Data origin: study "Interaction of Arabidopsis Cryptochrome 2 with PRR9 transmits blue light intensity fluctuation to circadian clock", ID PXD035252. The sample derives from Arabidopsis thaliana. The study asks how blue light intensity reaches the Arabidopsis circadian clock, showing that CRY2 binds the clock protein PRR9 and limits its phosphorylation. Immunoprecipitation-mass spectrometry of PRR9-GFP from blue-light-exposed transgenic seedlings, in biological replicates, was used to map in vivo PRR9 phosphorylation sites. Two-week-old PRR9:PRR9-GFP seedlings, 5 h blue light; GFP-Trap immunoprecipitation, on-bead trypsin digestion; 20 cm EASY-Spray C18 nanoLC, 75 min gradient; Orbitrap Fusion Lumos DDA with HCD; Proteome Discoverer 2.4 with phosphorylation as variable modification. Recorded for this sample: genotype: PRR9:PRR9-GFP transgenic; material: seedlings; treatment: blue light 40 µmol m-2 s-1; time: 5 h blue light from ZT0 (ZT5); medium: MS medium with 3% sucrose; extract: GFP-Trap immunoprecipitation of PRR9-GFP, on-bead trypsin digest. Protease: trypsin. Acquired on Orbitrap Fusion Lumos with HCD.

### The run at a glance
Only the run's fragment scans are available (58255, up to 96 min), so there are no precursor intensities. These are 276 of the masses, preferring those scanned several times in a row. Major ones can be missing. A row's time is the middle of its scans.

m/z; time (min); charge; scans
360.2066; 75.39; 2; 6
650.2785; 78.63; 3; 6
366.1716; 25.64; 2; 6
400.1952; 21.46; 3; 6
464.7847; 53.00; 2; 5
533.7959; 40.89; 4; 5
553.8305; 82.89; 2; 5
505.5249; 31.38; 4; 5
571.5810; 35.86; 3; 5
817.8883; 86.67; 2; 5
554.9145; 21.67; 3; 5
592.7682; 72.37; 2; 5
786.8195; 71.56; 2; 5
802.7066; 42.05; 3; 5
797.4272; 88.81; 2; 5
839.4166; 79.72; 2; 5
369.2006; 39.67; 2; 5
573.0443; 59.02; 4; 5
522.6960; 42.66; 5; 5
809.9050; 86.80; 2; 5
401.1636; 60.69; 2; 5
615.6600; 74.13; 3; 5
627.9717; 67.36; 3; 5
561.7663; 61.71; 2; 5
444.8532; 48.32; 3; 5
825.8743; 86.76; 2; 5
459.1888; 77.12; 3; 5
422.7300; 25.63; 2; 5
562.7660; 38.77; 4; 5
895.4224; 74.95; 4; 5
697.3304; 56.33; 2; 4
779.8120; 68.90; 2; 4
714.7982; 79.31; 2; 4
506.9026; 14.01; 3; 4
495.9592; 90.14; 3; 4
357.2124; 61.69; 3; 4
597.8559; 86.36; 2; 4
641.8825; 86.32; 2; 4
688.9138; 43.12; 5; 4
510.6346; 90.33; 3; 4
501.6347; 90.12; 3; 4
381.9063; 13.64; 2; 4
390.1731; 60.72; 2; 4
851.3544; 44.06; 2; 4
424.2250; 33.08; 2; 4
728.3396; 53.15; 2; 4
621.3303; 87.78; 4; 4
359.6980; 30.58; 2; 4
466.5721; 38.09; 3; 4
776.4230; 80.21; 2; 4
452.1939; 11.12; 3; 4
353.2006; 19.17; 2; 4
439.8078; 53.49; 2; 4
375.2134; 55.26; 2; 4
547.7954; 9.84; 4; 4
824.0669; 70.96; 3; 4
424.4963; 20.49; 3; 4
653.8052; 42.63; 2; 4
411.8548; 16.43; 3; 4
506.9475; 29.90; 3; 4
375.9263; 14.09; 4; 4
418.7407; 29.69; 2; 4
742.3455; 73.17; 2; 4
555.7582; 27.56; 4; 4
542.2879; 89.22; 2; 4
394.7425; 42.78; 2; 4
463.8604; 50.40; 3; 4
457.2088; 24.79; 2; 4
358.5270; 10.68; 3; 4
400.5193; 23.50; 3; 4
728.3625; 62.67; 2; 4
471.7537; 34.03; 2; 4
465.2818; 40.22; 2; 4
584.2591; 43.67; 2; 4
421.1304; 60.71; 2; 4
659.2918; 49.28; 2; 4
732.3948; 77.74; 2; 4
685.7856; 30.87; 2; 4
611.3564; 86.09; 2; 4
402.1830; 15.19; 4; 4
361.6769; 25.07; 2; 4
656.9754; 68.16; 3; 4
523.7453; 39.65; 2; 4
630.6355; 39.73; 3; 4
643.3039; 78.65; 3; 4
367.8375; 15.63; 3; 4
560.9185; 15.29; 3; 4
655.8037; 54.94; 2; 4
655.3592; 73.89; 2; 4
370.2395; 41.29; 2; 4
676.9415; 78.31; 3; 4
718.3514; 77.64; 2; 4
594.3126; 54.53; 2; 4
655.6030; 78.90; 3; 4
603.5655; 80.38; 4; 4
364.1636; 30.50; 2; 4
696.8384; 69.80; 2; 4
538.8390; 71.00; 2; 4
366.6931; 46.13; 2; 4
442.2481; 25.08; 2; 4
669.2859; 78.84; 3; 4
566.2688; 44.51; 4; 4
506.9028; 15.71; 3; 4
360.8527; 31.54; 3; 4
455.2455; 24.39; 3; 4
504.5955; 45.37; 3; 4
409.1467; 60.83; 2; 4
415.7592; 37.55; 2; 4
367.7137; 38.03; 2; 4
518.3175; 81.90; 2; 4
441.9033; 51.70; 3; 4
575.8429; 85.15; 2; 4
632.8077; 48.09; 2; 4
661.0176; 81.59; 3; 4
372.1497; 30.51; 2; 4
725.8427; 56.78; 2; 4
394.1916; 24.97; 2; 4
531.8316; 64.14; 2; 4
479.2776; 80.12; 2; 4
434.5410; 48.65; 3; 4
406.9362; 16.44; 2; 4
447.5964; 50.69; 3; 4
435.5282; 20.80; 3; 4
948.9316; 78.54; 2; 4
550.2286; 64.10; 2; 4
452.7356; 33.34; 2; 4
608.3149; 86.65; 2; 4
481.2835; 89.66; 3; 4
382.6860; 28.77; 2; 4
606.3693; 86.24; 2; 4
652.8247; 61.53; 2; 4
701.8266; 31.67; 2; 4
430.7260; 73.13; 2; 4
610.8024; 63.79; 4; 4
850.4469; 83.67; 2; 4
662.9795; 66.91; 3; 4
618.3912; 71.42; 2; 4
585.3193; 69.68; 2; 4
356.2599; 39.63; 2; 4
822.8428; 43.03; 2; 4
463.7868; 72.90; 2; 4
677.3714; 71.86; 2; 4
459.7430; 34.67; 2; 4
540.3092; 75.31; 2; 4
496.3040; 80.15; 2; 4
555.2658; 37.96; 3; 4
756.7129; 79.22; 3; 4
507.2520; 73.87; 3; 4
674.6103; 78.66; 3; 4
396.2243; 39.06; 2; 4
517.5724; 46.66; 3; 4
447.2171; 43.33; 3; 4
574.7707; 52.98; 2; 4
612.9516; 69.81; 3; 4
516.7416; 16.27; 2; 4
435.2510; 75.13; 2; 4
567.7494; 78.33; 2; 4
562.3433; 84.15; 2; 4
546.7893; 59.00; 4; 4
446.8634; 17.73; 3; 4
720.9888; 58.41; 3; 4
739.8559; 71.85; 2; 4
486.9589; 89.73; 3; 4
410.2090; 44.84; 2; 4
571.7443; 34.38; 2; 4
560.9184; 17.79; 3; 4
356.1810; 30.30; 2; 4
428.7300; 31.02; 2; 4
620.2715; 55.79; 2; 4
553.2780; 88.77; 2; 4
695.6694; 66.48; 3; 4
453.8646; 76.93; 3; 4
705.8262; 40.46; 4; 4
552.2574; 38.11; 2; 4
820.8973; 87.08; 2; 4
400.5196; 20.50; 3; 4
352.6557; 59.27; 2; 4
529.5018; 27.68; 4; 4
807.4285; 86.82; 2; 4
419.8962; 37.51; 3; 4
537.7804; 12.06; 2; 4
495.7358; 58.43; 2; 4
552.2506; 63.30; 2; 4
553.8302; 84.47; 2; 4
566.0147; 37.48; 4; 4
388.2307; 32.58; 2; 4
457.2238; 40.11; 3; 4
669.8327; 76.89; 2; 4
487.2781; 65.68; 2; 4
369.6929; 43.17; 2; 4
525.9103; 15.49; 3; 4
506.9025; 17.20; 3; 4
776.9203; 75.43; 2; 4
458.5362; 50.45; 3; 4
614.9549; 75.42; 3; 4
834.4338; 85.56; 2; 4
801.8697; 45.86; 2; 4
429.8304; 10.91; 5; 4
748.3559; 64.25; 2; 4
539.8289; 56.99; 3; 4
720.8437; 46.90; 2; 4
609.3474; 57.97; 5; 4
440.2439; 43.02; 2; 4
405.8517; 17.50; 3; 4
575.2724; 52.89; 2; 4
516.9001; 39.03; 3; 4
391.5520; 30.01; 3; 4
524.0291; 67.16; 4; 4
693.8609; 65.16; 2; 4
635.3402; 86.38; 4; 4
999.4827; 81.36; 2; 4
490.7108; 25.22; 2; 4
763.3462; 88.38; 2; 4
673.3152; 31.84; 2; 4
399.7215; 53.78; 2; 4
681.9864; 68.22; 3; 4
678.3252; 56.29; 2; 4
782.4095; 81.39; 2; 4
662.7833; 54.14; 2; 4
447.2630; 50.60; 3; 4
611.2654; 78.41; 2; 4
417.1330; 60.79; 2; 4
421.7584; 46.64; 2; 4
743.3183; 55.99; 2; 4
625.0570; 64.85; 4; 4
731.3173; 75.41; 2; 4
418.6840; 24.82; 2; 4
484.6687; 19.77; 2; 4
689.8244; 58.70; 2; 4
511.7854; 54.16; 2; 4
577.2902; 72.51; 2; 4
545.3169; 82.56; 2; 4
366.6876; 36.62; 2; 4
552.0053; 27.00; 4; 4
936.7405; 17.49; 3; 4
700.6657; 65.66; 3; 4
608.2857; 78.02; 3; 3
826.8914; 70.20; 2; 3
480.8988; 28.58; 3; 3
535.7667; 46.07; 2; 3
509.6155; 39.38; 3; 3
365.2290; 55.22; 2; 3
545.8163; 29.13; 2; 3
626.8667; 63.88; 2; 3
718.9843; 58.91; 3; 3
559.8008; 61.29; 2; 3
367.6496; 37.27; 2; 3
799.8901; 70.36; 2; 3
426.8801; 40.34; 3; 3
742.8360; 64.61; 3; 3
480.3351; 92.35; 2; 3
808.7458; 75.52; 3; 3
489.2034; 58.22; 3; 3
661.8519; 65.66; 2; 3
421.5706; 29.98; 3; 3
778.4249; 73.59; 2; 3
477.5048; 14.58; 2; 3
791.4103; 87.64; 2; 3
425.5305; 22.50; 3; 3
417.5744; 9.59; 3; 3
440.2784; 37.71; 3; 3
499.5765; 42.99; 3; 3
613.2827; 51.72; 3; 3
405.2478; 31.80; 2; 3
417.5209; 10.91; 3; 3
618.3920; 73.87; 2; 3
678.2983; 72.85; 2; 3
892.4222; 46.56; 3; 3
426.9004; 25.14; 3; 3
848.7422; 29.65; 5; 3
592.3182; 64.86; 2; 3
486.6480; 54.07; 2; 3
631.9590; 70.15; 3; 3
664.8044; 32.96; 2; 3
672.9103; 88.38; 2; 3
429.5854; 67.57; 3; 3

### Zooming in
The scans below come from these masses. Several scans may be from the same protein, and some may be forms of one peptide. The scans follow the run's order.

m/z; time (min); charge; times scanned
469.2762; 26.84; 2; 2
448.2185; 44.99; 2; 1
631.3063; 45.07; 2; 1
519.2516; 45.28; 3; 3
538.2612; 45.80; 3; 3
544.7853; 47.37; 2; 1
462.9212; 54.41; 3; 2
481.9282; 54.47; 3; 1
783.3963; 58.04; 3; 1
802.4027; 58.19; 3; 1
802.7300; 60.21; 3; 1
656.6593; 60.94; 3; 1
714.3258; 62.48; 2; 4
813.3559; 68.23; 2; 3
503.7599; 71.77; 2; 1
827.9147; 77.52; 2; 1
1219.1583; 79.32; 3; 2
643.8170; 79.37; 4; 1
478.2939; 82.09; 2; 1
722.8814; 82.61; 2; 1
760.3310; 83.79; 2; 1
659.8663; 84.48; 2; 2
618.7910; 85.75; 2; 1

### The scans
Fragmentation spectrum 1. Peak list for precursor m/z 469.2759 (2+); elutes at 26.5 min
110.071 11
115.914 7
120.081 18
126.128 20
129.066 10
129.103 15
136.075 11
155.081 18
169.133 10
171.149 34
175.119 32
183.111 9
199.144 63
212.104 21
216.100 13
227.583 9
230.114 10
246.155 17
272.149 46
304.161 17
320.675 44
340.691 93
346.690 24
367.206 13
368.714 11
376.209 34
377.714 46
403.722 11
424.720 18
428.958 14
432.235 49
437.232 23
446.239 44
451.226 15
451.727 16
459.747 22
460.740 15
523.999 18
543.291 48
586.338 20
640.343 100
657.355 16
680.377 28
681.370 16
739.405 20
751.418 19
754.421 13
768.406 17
Ranked matches: {"VVVPPPSSR": "98%"}
From: At1g75190 (At1g75190, Q9FRL0)
Fragment ions:
175.119,y1
446.239,y4
543.291,y5
272.149,y5++
640.343,y6
320.675,y6++
739.405,y7
199.144,b2
171.149,a2

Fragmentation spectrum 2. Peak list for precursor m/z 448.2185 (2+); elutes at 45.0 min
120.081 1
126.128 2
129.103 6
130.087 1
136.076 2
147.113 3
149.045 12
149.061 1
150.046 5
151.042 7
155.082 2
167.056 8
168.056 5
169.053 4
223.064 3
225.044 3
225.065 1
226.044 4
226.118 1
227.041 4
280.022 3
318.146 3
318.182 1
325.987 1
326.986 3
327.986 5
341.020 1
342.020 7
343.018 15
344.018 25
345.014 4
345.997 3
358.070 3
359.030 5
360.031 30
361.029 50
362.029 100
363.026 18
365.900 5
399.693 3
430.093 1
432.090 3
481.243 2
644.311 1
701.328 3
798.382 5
Ranked matches: {"PPGYYGNK": "90%"}
From: Gibberellin-regulated protein 4 (GASA4, P46690)
Fragment ions:
147.113,y1
318.182,y3
481.243,y4
644.311,y5
701.328,y6
798.382,y7
399.693,y7++
129.103,y1-H2O
130.087,y1-NH3
136.076,Imm-Y

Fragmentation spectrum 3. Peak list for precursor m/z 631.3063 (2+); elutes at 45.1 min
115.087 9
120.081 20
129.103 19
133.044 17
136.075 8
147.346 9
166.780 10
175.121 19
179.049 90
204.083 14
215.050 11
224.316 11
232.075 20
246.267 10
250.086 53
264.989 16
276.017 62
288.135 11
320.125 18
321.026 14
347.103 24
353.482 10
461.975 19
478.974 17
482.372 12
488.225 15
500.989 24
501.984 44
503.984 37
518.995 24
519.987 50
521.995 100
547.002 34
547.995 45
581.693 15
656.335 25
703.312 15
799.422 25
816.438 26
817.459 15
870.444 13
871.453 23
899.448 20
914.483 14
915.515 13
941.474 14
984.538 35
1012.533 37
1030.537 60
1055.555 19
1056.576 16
Ranked matches: {"AC[+57.0215]DVTRPVIAC[+57.0215]": "99%"}
From: Ribosomal protein L7Ae/L30e/S12e/Gadd45 family protein (At4g12600, F4JRD3)
Fragment ions:
179.049,y1
250.086,y2
816.438,y7
915.515,y8
1030.537,y9
232.075,b2
347.103,b3
703.312,b6
899.448,b8
1012.533,b9
799.422,y7-NH3
204.083,a2
871.453,a8
984.538,a9
133.044,Imm-C(cam)

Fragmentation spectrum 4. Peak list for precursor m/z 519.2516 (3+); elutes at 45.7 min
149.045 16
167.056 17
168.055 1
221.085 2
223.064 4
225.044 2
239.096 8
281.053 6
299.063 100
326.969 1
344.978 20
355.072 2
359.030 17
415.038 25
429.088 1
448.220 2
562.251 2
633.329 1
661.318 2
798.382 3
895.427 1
Ranked matches: {"KC[+57.0215]LC[+57.0215]VPPGYYGNK": "90%"}
From: Gibberellin-regulated protein 4 (GASA4, P46690)
Fragment ions:
798.382,y7
895.427,y8
448.220,y8++
562.251,b4
661.318,b5

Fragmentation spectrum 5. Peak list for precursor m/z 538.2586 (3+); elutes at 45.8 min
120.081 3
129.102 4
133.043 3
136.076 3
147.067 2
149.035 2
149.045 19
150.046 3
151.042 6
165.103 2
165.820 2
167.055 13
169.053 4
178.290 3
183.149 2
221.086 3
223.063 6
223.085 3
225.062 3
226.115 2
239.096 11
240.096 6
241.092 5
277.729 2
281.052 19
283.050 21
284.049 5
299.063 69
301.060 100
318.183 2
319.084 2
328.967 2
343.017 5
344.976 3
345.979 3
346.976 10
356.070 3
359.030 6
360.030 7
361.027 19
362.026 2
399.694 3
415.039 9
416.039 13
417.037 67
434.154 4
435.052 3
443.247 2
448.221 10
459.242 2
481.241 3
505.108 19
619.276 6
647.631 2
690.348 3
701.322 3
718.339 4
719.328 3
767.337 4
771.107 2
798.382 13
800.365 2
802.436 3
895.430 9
Ranked matches: {"[+57.0215]-KC[+57.0215]LC[+57.0215]VPPGYYGNK": "30%", "other": "70%"}
From: Gibberellin-regulated protein 4 (GASA4, P46690), if the peptide is right
Fragment ions:
318.183,y3
481.241,y4
701.322,y6
798.382,y7
399.694,y7++
895.430,y8
448.221,y8++
459.242,b3
619.276,b4
718.339,b5
129.102,y1-H2O
690.348,a5
133.043,Imm-C(cam)
136.076,Imm-Y

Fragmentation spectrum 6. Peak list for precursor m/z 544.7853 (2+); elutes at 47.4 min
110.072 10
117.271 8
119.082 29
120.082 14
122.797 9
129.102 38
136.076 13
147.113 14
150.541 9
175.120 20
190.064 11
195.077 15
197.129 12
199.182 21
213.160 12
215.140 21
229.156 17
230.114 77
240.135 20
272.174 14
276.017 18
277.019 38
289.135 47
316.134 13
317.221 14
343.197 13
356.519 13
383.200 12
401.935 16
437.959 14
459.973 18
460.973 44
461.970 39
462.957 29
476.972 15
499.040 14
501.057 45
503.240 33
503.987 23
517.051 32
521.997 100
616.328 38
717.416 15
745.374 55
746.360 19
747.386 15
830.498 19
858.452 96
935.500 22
Ranked matches: {"TQLEIAC[+57.0215]PR picked at isotope +1": "99%"}
From: Peroxidase 70 (PER70, Q9FMI7)
Fragment ions:
175.120,y1
272.174,y2
503.240,y4
616.328,y5
745.374,y6
858.452,y7
230.114,b2
343.197,b3

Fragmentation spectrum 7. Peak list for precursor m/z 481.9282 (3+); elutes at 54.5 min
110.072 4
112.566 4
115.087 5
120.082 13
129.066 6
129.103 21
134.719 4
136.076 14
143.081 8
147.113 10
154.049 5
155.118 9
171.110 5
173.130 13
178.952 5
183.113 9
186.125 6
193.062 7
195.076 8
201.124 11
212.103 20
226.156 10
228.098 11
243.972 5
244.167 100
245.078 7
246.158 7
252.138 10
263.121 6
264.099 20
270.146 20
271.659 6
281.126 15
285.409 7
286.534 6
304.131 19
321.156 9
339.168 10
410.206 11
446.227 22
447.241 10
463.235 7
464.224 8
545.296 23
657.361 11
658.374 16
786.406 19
Ranked matches: {"[+57.0215]-KATLADELVSDPK": "75%", "other": "25%"}
From: Fcf2 pre-rRNA processing protein (At5g30495, F4KCY1), if the peptide is right
Fragment ions:
147.113,y1
244.167,y2
446.227,y4
545.296,y5
658.374,y6
186.125,b1
657.361,b6
786.406,b7
129.103,y1-H2O
226.156,y2-H2O
120.082,b2-H2O++

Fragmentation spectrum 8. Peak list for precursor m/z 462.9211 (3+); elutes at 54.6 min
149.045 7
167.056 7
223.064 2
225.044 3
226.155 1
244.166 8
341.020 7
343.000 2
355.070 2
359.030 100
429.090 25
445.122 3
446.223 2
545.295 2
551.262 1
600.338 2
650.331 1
Ranked matches: {"KATLADELVSDPK": "90%"}
From: Fcf2 pre-rRNA processing protein (At5g30495, F4KCY1)
Fragment ions:
244.166,y2
446.223,y4
545.295,y5
600.338,b6
226.155,y2-H2O

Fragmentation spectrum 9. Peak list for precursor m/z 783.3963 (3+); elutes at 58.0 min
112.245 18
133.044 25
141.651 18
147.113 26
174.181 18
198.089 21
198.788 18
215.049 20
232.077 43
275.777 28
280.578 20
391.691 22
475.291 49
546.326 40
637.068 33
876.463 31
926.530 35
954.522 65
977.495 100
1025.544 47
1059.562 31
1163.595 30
Ranked matches: {"AC[+57.0215]GVTRPVIAC[+57.0215]SVTSNEASQLK": "90%"}
From: a variant or close relative of Ribosomal protein L7Ae/L30e/S12e/Gadd45 family protein (At4g12600, F4JRD3)
Fragment ions:
147.113,y1
475.291,y4
546.326,y5
977.495,y9
1163.595,y11
232.077,b2
954.522,b9
926.530,a9
133.044,Imm-C(cam)

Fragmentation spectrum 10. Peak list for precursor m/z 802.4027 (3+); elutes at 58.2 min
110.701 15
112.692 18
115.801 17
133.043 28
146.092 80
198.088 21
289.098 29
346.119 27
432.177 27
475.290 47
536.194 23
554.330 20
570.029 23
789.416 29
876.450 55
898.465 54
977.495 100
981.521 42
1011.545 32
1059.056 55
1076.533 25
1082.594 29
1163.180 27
Ranked matches: {"[+57.0215]-AC[+57.0215]GVTRPVIAC[+57.0215]SVTSNEASQLK": "35%", "other": "65%"}
From: a variant or close relative of Ribosomal protein L7Ae/L30e/S12e/Gadd45 family protein (At4g12600, F4JRD3), if the peptide is right
Fragment ions:
475.290,y4
789.416,y7
876.450,y8
977.495,y9
1059.056,y20++
289.098,b2
346.119,b3
898.465,b8
1011.545,b9
1082.594,b10
432.177,int. TSNE
133.043,Imm-C(cam)

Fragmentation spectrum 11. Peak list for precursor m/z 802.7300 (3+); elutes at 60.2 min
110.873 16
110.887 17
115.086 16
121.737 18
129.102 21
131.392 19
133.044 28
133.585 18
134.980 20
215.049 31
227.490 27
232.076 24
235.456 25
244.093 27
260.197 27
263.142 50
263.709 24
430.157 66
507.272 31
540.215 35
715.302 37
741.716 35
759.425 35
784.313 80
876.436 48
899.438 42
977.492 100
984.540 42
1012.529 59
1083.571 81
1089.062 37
Relative to scan 3, this peptide measures about 1144.57 Da heavier. The peaks in common include scan 3's b2, b8 and b9.
Ranked matches: {"AC[+57.0215]DVTRPVIAC[+57.0215]SVTSNEASQLK": "90%"}
From: Ribosomal protein L7Ae/L30e/S12e/Gadd45 family protein (At4g12600, F4JRD3)
Fragment ions:
260.197,y2
876.436,y8
977.492,y9
232.076,b2
899.438,b8
1012.529,b9
1083.571,b10
129.102,y1-H2O
133.044,Imm-C(cam)

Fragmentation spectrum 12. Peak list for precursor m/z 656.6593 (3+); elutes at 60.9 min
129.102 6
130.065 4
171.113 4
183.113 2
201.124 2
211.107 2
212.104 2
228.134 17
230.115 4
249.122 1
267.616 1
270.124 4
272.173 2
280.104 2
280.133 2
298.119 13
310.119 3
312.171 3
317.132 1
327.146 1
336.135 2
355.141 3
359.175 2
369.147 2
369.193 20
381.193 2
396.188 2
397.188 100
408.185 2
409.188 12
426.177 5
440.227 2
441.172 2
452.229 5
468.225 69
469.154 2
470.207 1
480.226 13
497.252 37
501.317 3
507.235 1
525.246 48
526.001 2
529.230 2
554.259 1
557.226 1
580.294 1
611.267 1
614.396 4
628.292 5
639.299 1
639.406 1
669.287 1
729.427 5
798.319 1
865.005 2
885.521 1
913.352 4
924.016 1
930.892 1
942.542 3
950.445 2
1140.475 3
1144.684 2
Ranked matches: {"DTSHIDEDLGGVDITKPR": "90%"}
From: Root phototropism protein 2 (RPT2, Q682S0)
Fragment ions:
272.173,y2
501.317,y4
614.396,y5
729.427,y6
885.521,y8
942.542,y9
441.172,b4
554.259,b5
669.287,b6
798.319,b7
913.352,b8
1140.475,b11
611.267,b12-H2O++

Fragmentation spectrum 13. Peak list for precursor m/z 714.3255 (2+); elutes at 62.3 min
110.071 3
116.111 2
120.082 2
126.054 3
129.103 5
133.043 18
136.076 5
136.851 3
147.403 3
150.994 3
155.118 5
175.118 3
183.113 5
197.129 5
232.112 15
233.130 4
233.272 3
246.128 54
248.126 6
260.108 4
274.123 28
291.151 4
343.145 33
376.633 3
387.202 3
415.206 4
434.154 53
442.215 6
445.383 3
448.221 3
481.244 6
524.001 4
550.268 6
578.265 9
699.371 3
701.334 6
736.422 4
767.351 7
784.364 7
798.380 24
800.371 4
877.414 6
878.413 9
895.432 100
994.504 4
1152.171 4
Compared with scan 4, this peptide measures about 128.10 Da lighter. The peaks in common include that scan's y7, y8 and y8++. Shifted by that mass: that scan's b4 to 434.154 (b3 here).
Ranked matches: {"C[+57.0215]LC[+57.0215]VPPGYYGNK": "99%"}
From: Gibberellin-regulated protein 4 (GASA4, P46690)
Fragment ions:
481.244,y4
701.334,y6
798.380,y7
895.432,y8
448.221,y8++
994.504,y9
274.123,b2
434.154,b3
129.103,y1-H2O
878.413,y8-NH3
133.043,a1
246.128,a2
197.129,int. VP
232.112,int. C[+57.0215]V-CO
260.108,int. C[+57.0215]V
578.265,int. PPGYY
136.076,Imm-Y

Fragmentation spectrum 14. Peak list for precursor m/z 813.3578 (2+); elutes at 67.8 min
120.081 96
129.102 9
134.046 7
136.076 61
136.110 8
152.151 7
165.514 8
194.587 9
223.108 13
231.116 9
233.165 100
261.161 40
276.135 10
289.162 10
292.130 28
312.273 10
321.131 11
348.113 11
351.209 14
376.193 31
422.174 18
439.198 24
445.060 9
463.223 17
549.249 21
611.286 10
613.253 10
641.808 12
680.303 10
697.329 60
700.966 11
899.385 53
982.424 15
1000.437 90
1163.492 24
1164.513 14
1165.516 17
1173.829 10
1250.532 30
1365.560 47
Ranked matches: {"FLDSYTSDSFSSGGR": "99%"}
From: MATH domain-containing protein (At1g58270, A0A654EPE4)
Fragment ions:
289.162,y3
697.329,y7
899.385,y9
1000.437,y10
1365.560,y13
261.161,b2
376.193,b3
463.223,b4
1163.492,b10
1250.532,b11
680.303,y7-NH3
982.424,y10-H2O
233.165,a2
120.081,Imm-F
136.076,Imm-Y

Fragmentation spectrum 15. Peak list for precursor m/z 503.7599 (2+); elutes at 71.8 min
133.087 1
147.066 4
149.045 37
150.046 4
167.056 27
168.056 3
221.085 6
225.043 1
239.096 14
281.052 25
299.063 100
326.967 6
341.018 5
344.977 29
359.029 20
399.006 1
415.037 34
Ranked matches: {"AAELWPYR picked at isotope +1": "40%", "other": "60%"}
From: Heavy metal-associated isoprenylated plant protein 31 (HIPP31, Q84K70), if the peptide is right
Fragment ions: nothing assigned

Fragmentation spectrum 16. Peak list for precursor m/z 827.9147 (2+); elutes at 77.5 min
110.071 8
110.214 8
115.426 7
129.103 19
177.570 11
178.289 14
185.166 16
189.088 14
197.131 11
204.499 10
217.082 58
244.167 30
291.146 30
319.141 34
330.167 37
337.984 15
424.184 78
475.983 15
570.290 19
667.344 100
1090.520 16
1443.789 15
Ranked matches: {"SELVDGLC[+57.0215]LPPNDPK picked at isotope +1": "90%"}
From: Fcf2 pre-rRNA processing protein (At5g30495, F4KCY1)
Fragment ions:
244.167,y2
570.290,y5
667.344,y6
217.082,b2
330.167,b3
129.103,y1-H2O
189.088,a2
424.184,int. PPND

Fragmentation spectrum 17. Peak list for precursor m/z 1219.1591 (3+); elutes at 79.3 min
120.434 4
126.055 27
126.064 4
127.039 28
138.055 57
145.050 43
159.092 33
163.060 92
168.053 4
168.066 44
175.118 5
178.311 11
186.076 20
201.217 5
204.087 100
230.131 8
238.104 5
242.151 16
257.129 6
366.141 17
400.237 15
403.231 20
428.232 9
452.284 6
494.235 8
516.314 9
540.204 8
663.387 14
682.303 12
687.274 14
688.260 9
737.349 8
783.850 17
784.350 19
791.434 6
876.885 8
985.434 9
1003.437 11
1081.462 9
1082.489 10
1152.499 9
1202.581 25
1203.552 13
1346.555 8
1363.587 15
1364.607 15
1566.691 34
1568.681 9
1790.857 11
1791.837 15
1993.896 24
Ranked matches: {"VAAWPN[+1864.6342]ATENGWGFDR": "90%"}
From: MATH domain-containing protein (At1g58270, A0A654EPE4)
Fragment ions:
175.118,y1
494.235,y4
737.349,y6
1081.462,y9
1152.499,y10
1363.587,y12
682.303,y12++
242.151,b3
428.232,b4
1346.555,y12-NH3
138.055,HexNAc fragment oxonium
168.066,HexNAc-2H2O oxonium
186.076,HexNAc-H2O oxonium
204.087,HexNAc oxonium
366.141,HexHexNAc oxonium
1790.857,Y0
1993.896,Y1
159.092,Imm-W

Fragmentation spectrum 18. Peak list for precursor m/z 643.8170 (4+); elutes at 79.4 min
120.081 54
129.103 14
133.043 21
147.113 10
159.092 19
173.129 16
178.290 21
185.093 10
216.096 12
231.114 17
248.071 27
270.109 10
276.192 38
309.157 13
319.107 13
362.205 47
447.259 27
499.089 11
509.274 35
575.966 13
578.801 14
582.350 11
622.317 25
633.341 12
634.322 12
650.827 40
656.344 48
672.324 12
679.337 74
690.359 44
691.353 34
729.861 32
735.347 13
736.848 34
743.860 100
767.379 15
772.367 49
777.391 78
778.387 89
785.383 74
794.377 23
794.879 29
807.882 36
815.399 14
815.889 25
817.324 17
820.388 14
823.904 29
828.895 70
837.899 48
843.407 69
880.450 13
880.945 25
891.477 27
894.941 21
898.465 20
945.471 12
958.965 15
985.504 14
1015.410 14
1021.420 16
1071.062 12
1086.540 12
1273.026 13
Ranked matches: {"RNENIRPFESGGETSLEFFSQK": "99%"}
From: Ribosome production factor 2 homolog (At3g23620, Q9LUG5)
Fragment ions:
147.113,y1
362.205,y3
509.274,y4
656.344,y5
785.383,y6
898.465,y7
985.504,y8
578.801,b9++
622.317,b10++
650.827,b11++
679.337,b12++
743.860,b13++
794.377,b14++
837.899,b15++
958.965,b17++
129.103,y1-H2O
767.379,y6-H2O
735.347,b13-NH3++
828.895,b15-H2O++
120.081,Imm-F
794.879,b14++ 13C

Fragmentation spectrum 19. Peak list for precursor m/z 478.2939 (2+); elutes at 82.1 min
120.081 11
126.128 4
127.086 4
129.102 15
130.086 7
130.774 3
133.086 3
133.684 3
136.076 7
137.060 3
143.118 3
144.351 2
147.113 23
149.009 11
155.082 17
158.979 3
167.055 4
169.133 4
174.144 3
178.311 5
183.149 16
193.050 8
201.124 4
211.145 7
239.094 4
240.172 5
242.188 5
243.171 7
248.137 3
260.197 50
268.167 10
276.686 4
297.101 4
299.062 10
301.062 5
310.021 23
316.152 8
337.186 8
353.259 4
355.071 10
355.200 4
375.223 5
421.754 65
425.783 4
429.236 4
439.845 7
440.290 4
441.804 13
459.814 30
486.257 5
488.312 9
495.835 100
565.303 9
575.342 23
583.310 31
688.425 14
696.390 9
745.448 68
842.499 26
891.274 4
Ranked matches: {"LPGLSLDLK": "99%"}
From: a variant or close relative of Fcf2 pre-rRNA processing protein (At5g30495, F4KCY1)
Fragment ions:
147.113,y1
260.197,y2
375.223,y3
488.312,y4
575.342,y5
688.425,y6
745.448,y7
842.499,y8
421.754,y8++
211.145,b2
268.167,b3
696.390,b7
129.102,y1-H2O
130.086,y1-NH3
242.188,y2-H2O
243.171,y2-NH3
183.149,a2
240.172,a3
127.086,int. PG-CO
155.082,int. PG
201.124,int. LS
316.152,int. SLD
355.200,int. PGLS
429.236,int. LSLD
583.310,int. PGLSLD

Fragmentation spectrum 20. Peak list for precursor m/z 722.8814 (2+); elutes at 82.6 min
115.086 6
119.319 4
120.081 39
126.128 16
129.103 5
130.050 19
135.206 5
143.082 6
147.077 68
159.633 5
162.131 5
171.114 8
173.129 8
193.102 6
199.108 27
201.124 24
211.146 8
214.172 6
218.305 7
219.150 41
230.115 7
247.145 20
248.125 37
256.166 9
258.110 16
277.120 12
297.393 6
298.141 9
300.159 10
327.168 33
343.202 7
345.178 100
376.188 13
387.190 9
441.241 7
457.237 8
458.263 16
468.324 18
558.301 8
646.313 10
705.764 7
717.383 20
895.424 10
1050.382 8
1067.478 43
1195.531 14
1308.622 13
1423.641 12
Ranked matches: {"AALSTSDVIELPTQ": "99%"}
From: Protein HHL1, chloroplastic (HHL1, Q8LDL0)
Fragment ions:
147.077,y1
248.125,y2
345.178,y3
458.263,y4
143.082,b2
256.166,b3
343.202,b4
646.313,b7
130.050,y1-NH3
230.115,y2-H2O
327.168,y3-H2O
441.241,y4-NH3
115.086,a2
171.114,int. PT-CO
173.129,int. LS-CO
199.108,int. PT
201.124,int. LS
211.146,int. LP

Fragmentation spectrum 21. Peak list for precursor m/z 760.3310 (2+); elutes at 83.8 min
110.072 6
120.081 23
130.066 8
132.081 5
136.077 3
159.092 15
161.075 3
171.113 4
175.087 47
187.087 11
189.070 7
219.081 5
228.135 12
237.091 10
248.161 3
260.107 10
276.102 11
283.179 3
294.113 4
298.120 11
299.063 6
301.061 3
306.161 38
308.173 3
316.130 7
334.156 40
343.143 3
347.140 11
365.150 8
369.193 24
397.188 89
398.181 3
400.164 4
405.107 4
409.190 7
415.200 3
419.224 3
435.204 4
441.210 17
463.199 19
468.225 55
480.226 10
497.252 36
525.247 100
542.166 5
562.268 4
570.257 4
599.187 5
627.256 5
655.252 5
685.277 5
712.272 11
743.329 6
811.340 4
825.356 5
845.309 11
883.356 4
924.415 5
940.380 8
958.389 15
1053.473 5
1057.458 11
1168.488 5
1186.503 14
Ranked matches: {"FWEVIC[+57.0215]DEHGID": "99%"}
From: Tubulin beta-4 chain (TUBB4, P24636) (or a close relative)
Fragment ions:
441.210,y4
570.257,y5
685.277,y6
343.143,y6++
845.309,y7
958.389,y8
1057.458,y9
1186.503,y10
334.156,b2
463.199,b3
562.268,b4
940.380,y8-H2O
1168.488,y10-H2O
306.161,a2
435.204,a3
308.173,int. HGI
397.188,int. WEV-H2O
405.107,int. C[+57.0215]DE
415.200,int. WEV
542.166,int. C[+57.0215]DEH
110.072,Imm-H
120.081,Imm-F
159.092,Imm-W

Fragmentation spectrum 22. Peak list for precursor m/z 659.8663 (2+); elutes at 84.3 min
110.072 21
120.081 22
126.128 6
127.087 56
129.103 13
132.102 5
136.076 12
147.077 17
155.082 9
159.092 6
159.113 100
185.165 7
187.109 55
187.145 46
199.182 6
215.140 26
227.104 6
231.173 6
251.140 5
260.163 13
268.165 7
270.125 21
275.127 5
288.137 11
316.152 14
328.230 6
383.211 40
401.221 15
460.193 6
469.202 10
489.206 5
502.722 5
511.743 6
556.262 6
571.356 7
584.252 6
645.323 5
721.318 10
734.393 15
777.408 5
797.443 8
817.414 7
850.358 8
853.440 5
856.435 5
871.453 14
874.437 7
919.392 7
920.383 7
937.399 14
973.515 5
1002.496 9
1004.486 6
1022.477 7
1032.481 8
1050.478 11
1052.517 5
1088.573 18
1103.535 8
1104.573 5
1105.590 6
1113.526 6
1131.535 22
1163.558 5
Ranked matches: {"TILKDPEFSGVL": "65%", "other": "35%"}
From: Telomere repeat-binding factor 1 (TRB1, Q8VWK4), if the peptide is right
Fragment ions:
132.102,y1
231.173,y2
1104.573,y10
215.140,b2
328.230,b3
571.356,b5
797.443,b7
1088.573,b10
973.515,y9-H2O
187.145,a2
120.081,Imm-F

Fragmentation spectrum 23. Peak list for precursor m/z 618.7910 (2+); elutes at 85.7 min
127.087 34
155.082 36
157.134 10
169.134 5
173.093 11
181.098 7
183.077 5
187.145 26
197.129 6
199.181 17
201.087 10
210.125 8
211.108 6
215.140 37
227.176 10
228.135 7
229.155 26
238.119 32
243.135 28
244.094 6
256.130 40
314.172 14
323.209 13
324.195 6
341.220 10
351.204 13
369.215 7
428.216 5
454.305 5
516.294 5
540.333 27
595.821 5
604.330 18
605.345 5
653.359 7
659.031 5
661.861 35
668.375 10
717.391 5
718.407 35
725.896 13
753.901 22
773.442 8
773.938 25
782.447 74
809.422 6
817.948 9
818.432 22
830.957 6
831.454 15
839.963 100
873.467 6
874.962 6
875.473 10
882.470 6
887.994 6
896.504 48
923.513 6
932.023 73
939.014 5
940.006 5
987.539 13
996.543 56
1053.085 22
Ranked matches: unassigned

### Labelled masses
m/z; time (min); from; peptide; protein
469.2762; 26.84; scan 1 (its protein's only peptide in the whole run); VVVPPPSSR; At1g75190 (Q9FRL0) (rests on one peptide)
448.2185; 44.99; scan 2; PPGYYGNK; GASA4
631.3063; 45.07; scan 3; AC[+57.0215]DVTRPVIAC[+57.0215]; Ribosomal protein L7Ae/L30e/S12e/Gadd45 family protein (F4JRD3)
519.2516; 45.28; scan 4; KC[+57.0215]LC[+57.0215]VPPGYYGNK; GASA4
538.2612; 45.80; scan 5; [+57.0215]-KC[+57.0215]LC[+57.0215]VPPGYYGNK (only a guess); GASA4, if the peptide is right
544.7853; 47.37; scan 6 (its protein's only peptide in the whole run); TQLEIAC[+57.0215]PR picked at isotope +1; PER70 (rests on one peptide)
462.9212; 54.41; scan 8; KATLADELVSDPK; Fcf2 pre-rRNA processing protein (F4KCY1)
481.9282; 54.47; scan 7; [+57.0215]-KATLADELVSDPK (uncertain); Fcf2 pre-rRNA processing protein (F4KCY1), if the peptide is right
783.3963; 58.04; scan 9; AC[+57.0215]GVTRPVIAC[+57.0215]SVTSNEASQLK; a variant or close relative of Ribosomal protein L7Ae/L30e/S12e/Gadd45 family protein (F4JRD3)
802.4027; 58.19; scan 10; [+57.0215]-AC[+57.0215]GVTRPVIAC[+57.0215]SVTSNEASQLK (only a guess); a variant or close relative of Ribosomal protein L7Ae/L30e/S12e/Gadd45 family protein (F4JRD3), if the peptide is right
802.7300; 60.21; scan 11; AC[+57.0215]DVTRPVIAC[+57.0215]SVTSNEASQLK; Ribosomal protein L7Ae/L30e/S12e/Gadd45 family protein (F4JRD3)
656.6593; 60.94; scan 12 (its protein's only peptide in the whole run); DTSHIDEDLGGVDITKPR; RPT2 (rests on one peptide)
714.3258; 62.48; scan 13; C[+57.0215]LC[+57.0215]VPPGYYGNK; GASA4
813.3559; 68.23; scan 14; FLDSYTSDSFSSGGR; MATH domain-containing protein (A0A654EPE4)
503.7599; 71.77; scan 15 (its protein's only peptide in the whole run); AAELWPYR picked at isotope +1 (only a guess); HIPP31, if the peptide is right (rests on one peptide)
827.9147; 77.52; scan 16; SELVDGLC[+57.0215]LPPNDPK picked at isotope +1; Fcf2 pre-rRNA processing protein (F4KCY1)
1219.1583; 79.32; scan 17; VAAWPN[+1864.6342]ATENGWGFDR; MATH domain-containing protein (A0A654EPE4)
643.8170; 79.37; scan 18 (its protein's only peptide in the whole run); RNENIRPFESGGETSLEFFSQK; At3g23620 (rests on one peptide)
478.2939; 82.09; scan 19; LPGLSLDLK; a variant or close relative of Fcf2 pre-rRNA processing protein (F4KCY1)
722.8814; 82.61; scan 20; AALSTSDVIELPTQ; HHL1
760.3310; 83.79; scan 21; FWEVIC[+57.0215]DEHGID; TUBB4 (or a close relative)
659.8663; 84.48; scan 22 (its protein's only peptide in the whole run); TILKDPEFSGVL (uncertain); TRB1, if the peptide is right (rests on one peptide)
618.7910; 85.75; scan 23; not assigned; -

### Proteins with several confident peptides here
- Scans 2, 4 and 13: 3 peptides of Gibberellin-regulated protein 4 (GASA4, P46690). These scans cover residues 75-87 of its 106 residues. Scan 5 may belong here too.
- Scans 3, 9 and 11: 3 peptides of Ribosomal protein L7Ae/L30e/S12e/Gadd45 family protein (At4g12600, F4JRD3) or of its close relatives. Scan 10 may belong here too.
- Scans 8, 16 and 19: 3 peptides of Fcf2 pre-rRNA processing protein (At5g30495, F4KCY1) or of its close relatives. Scan 7 may belong here too.
- Scans 14 and 17: 2 peptides of MATH domain-containing protein (At1g58270, A0A654EPE4). These scans cover residues 265-279 and 332-347 of its 396 residues.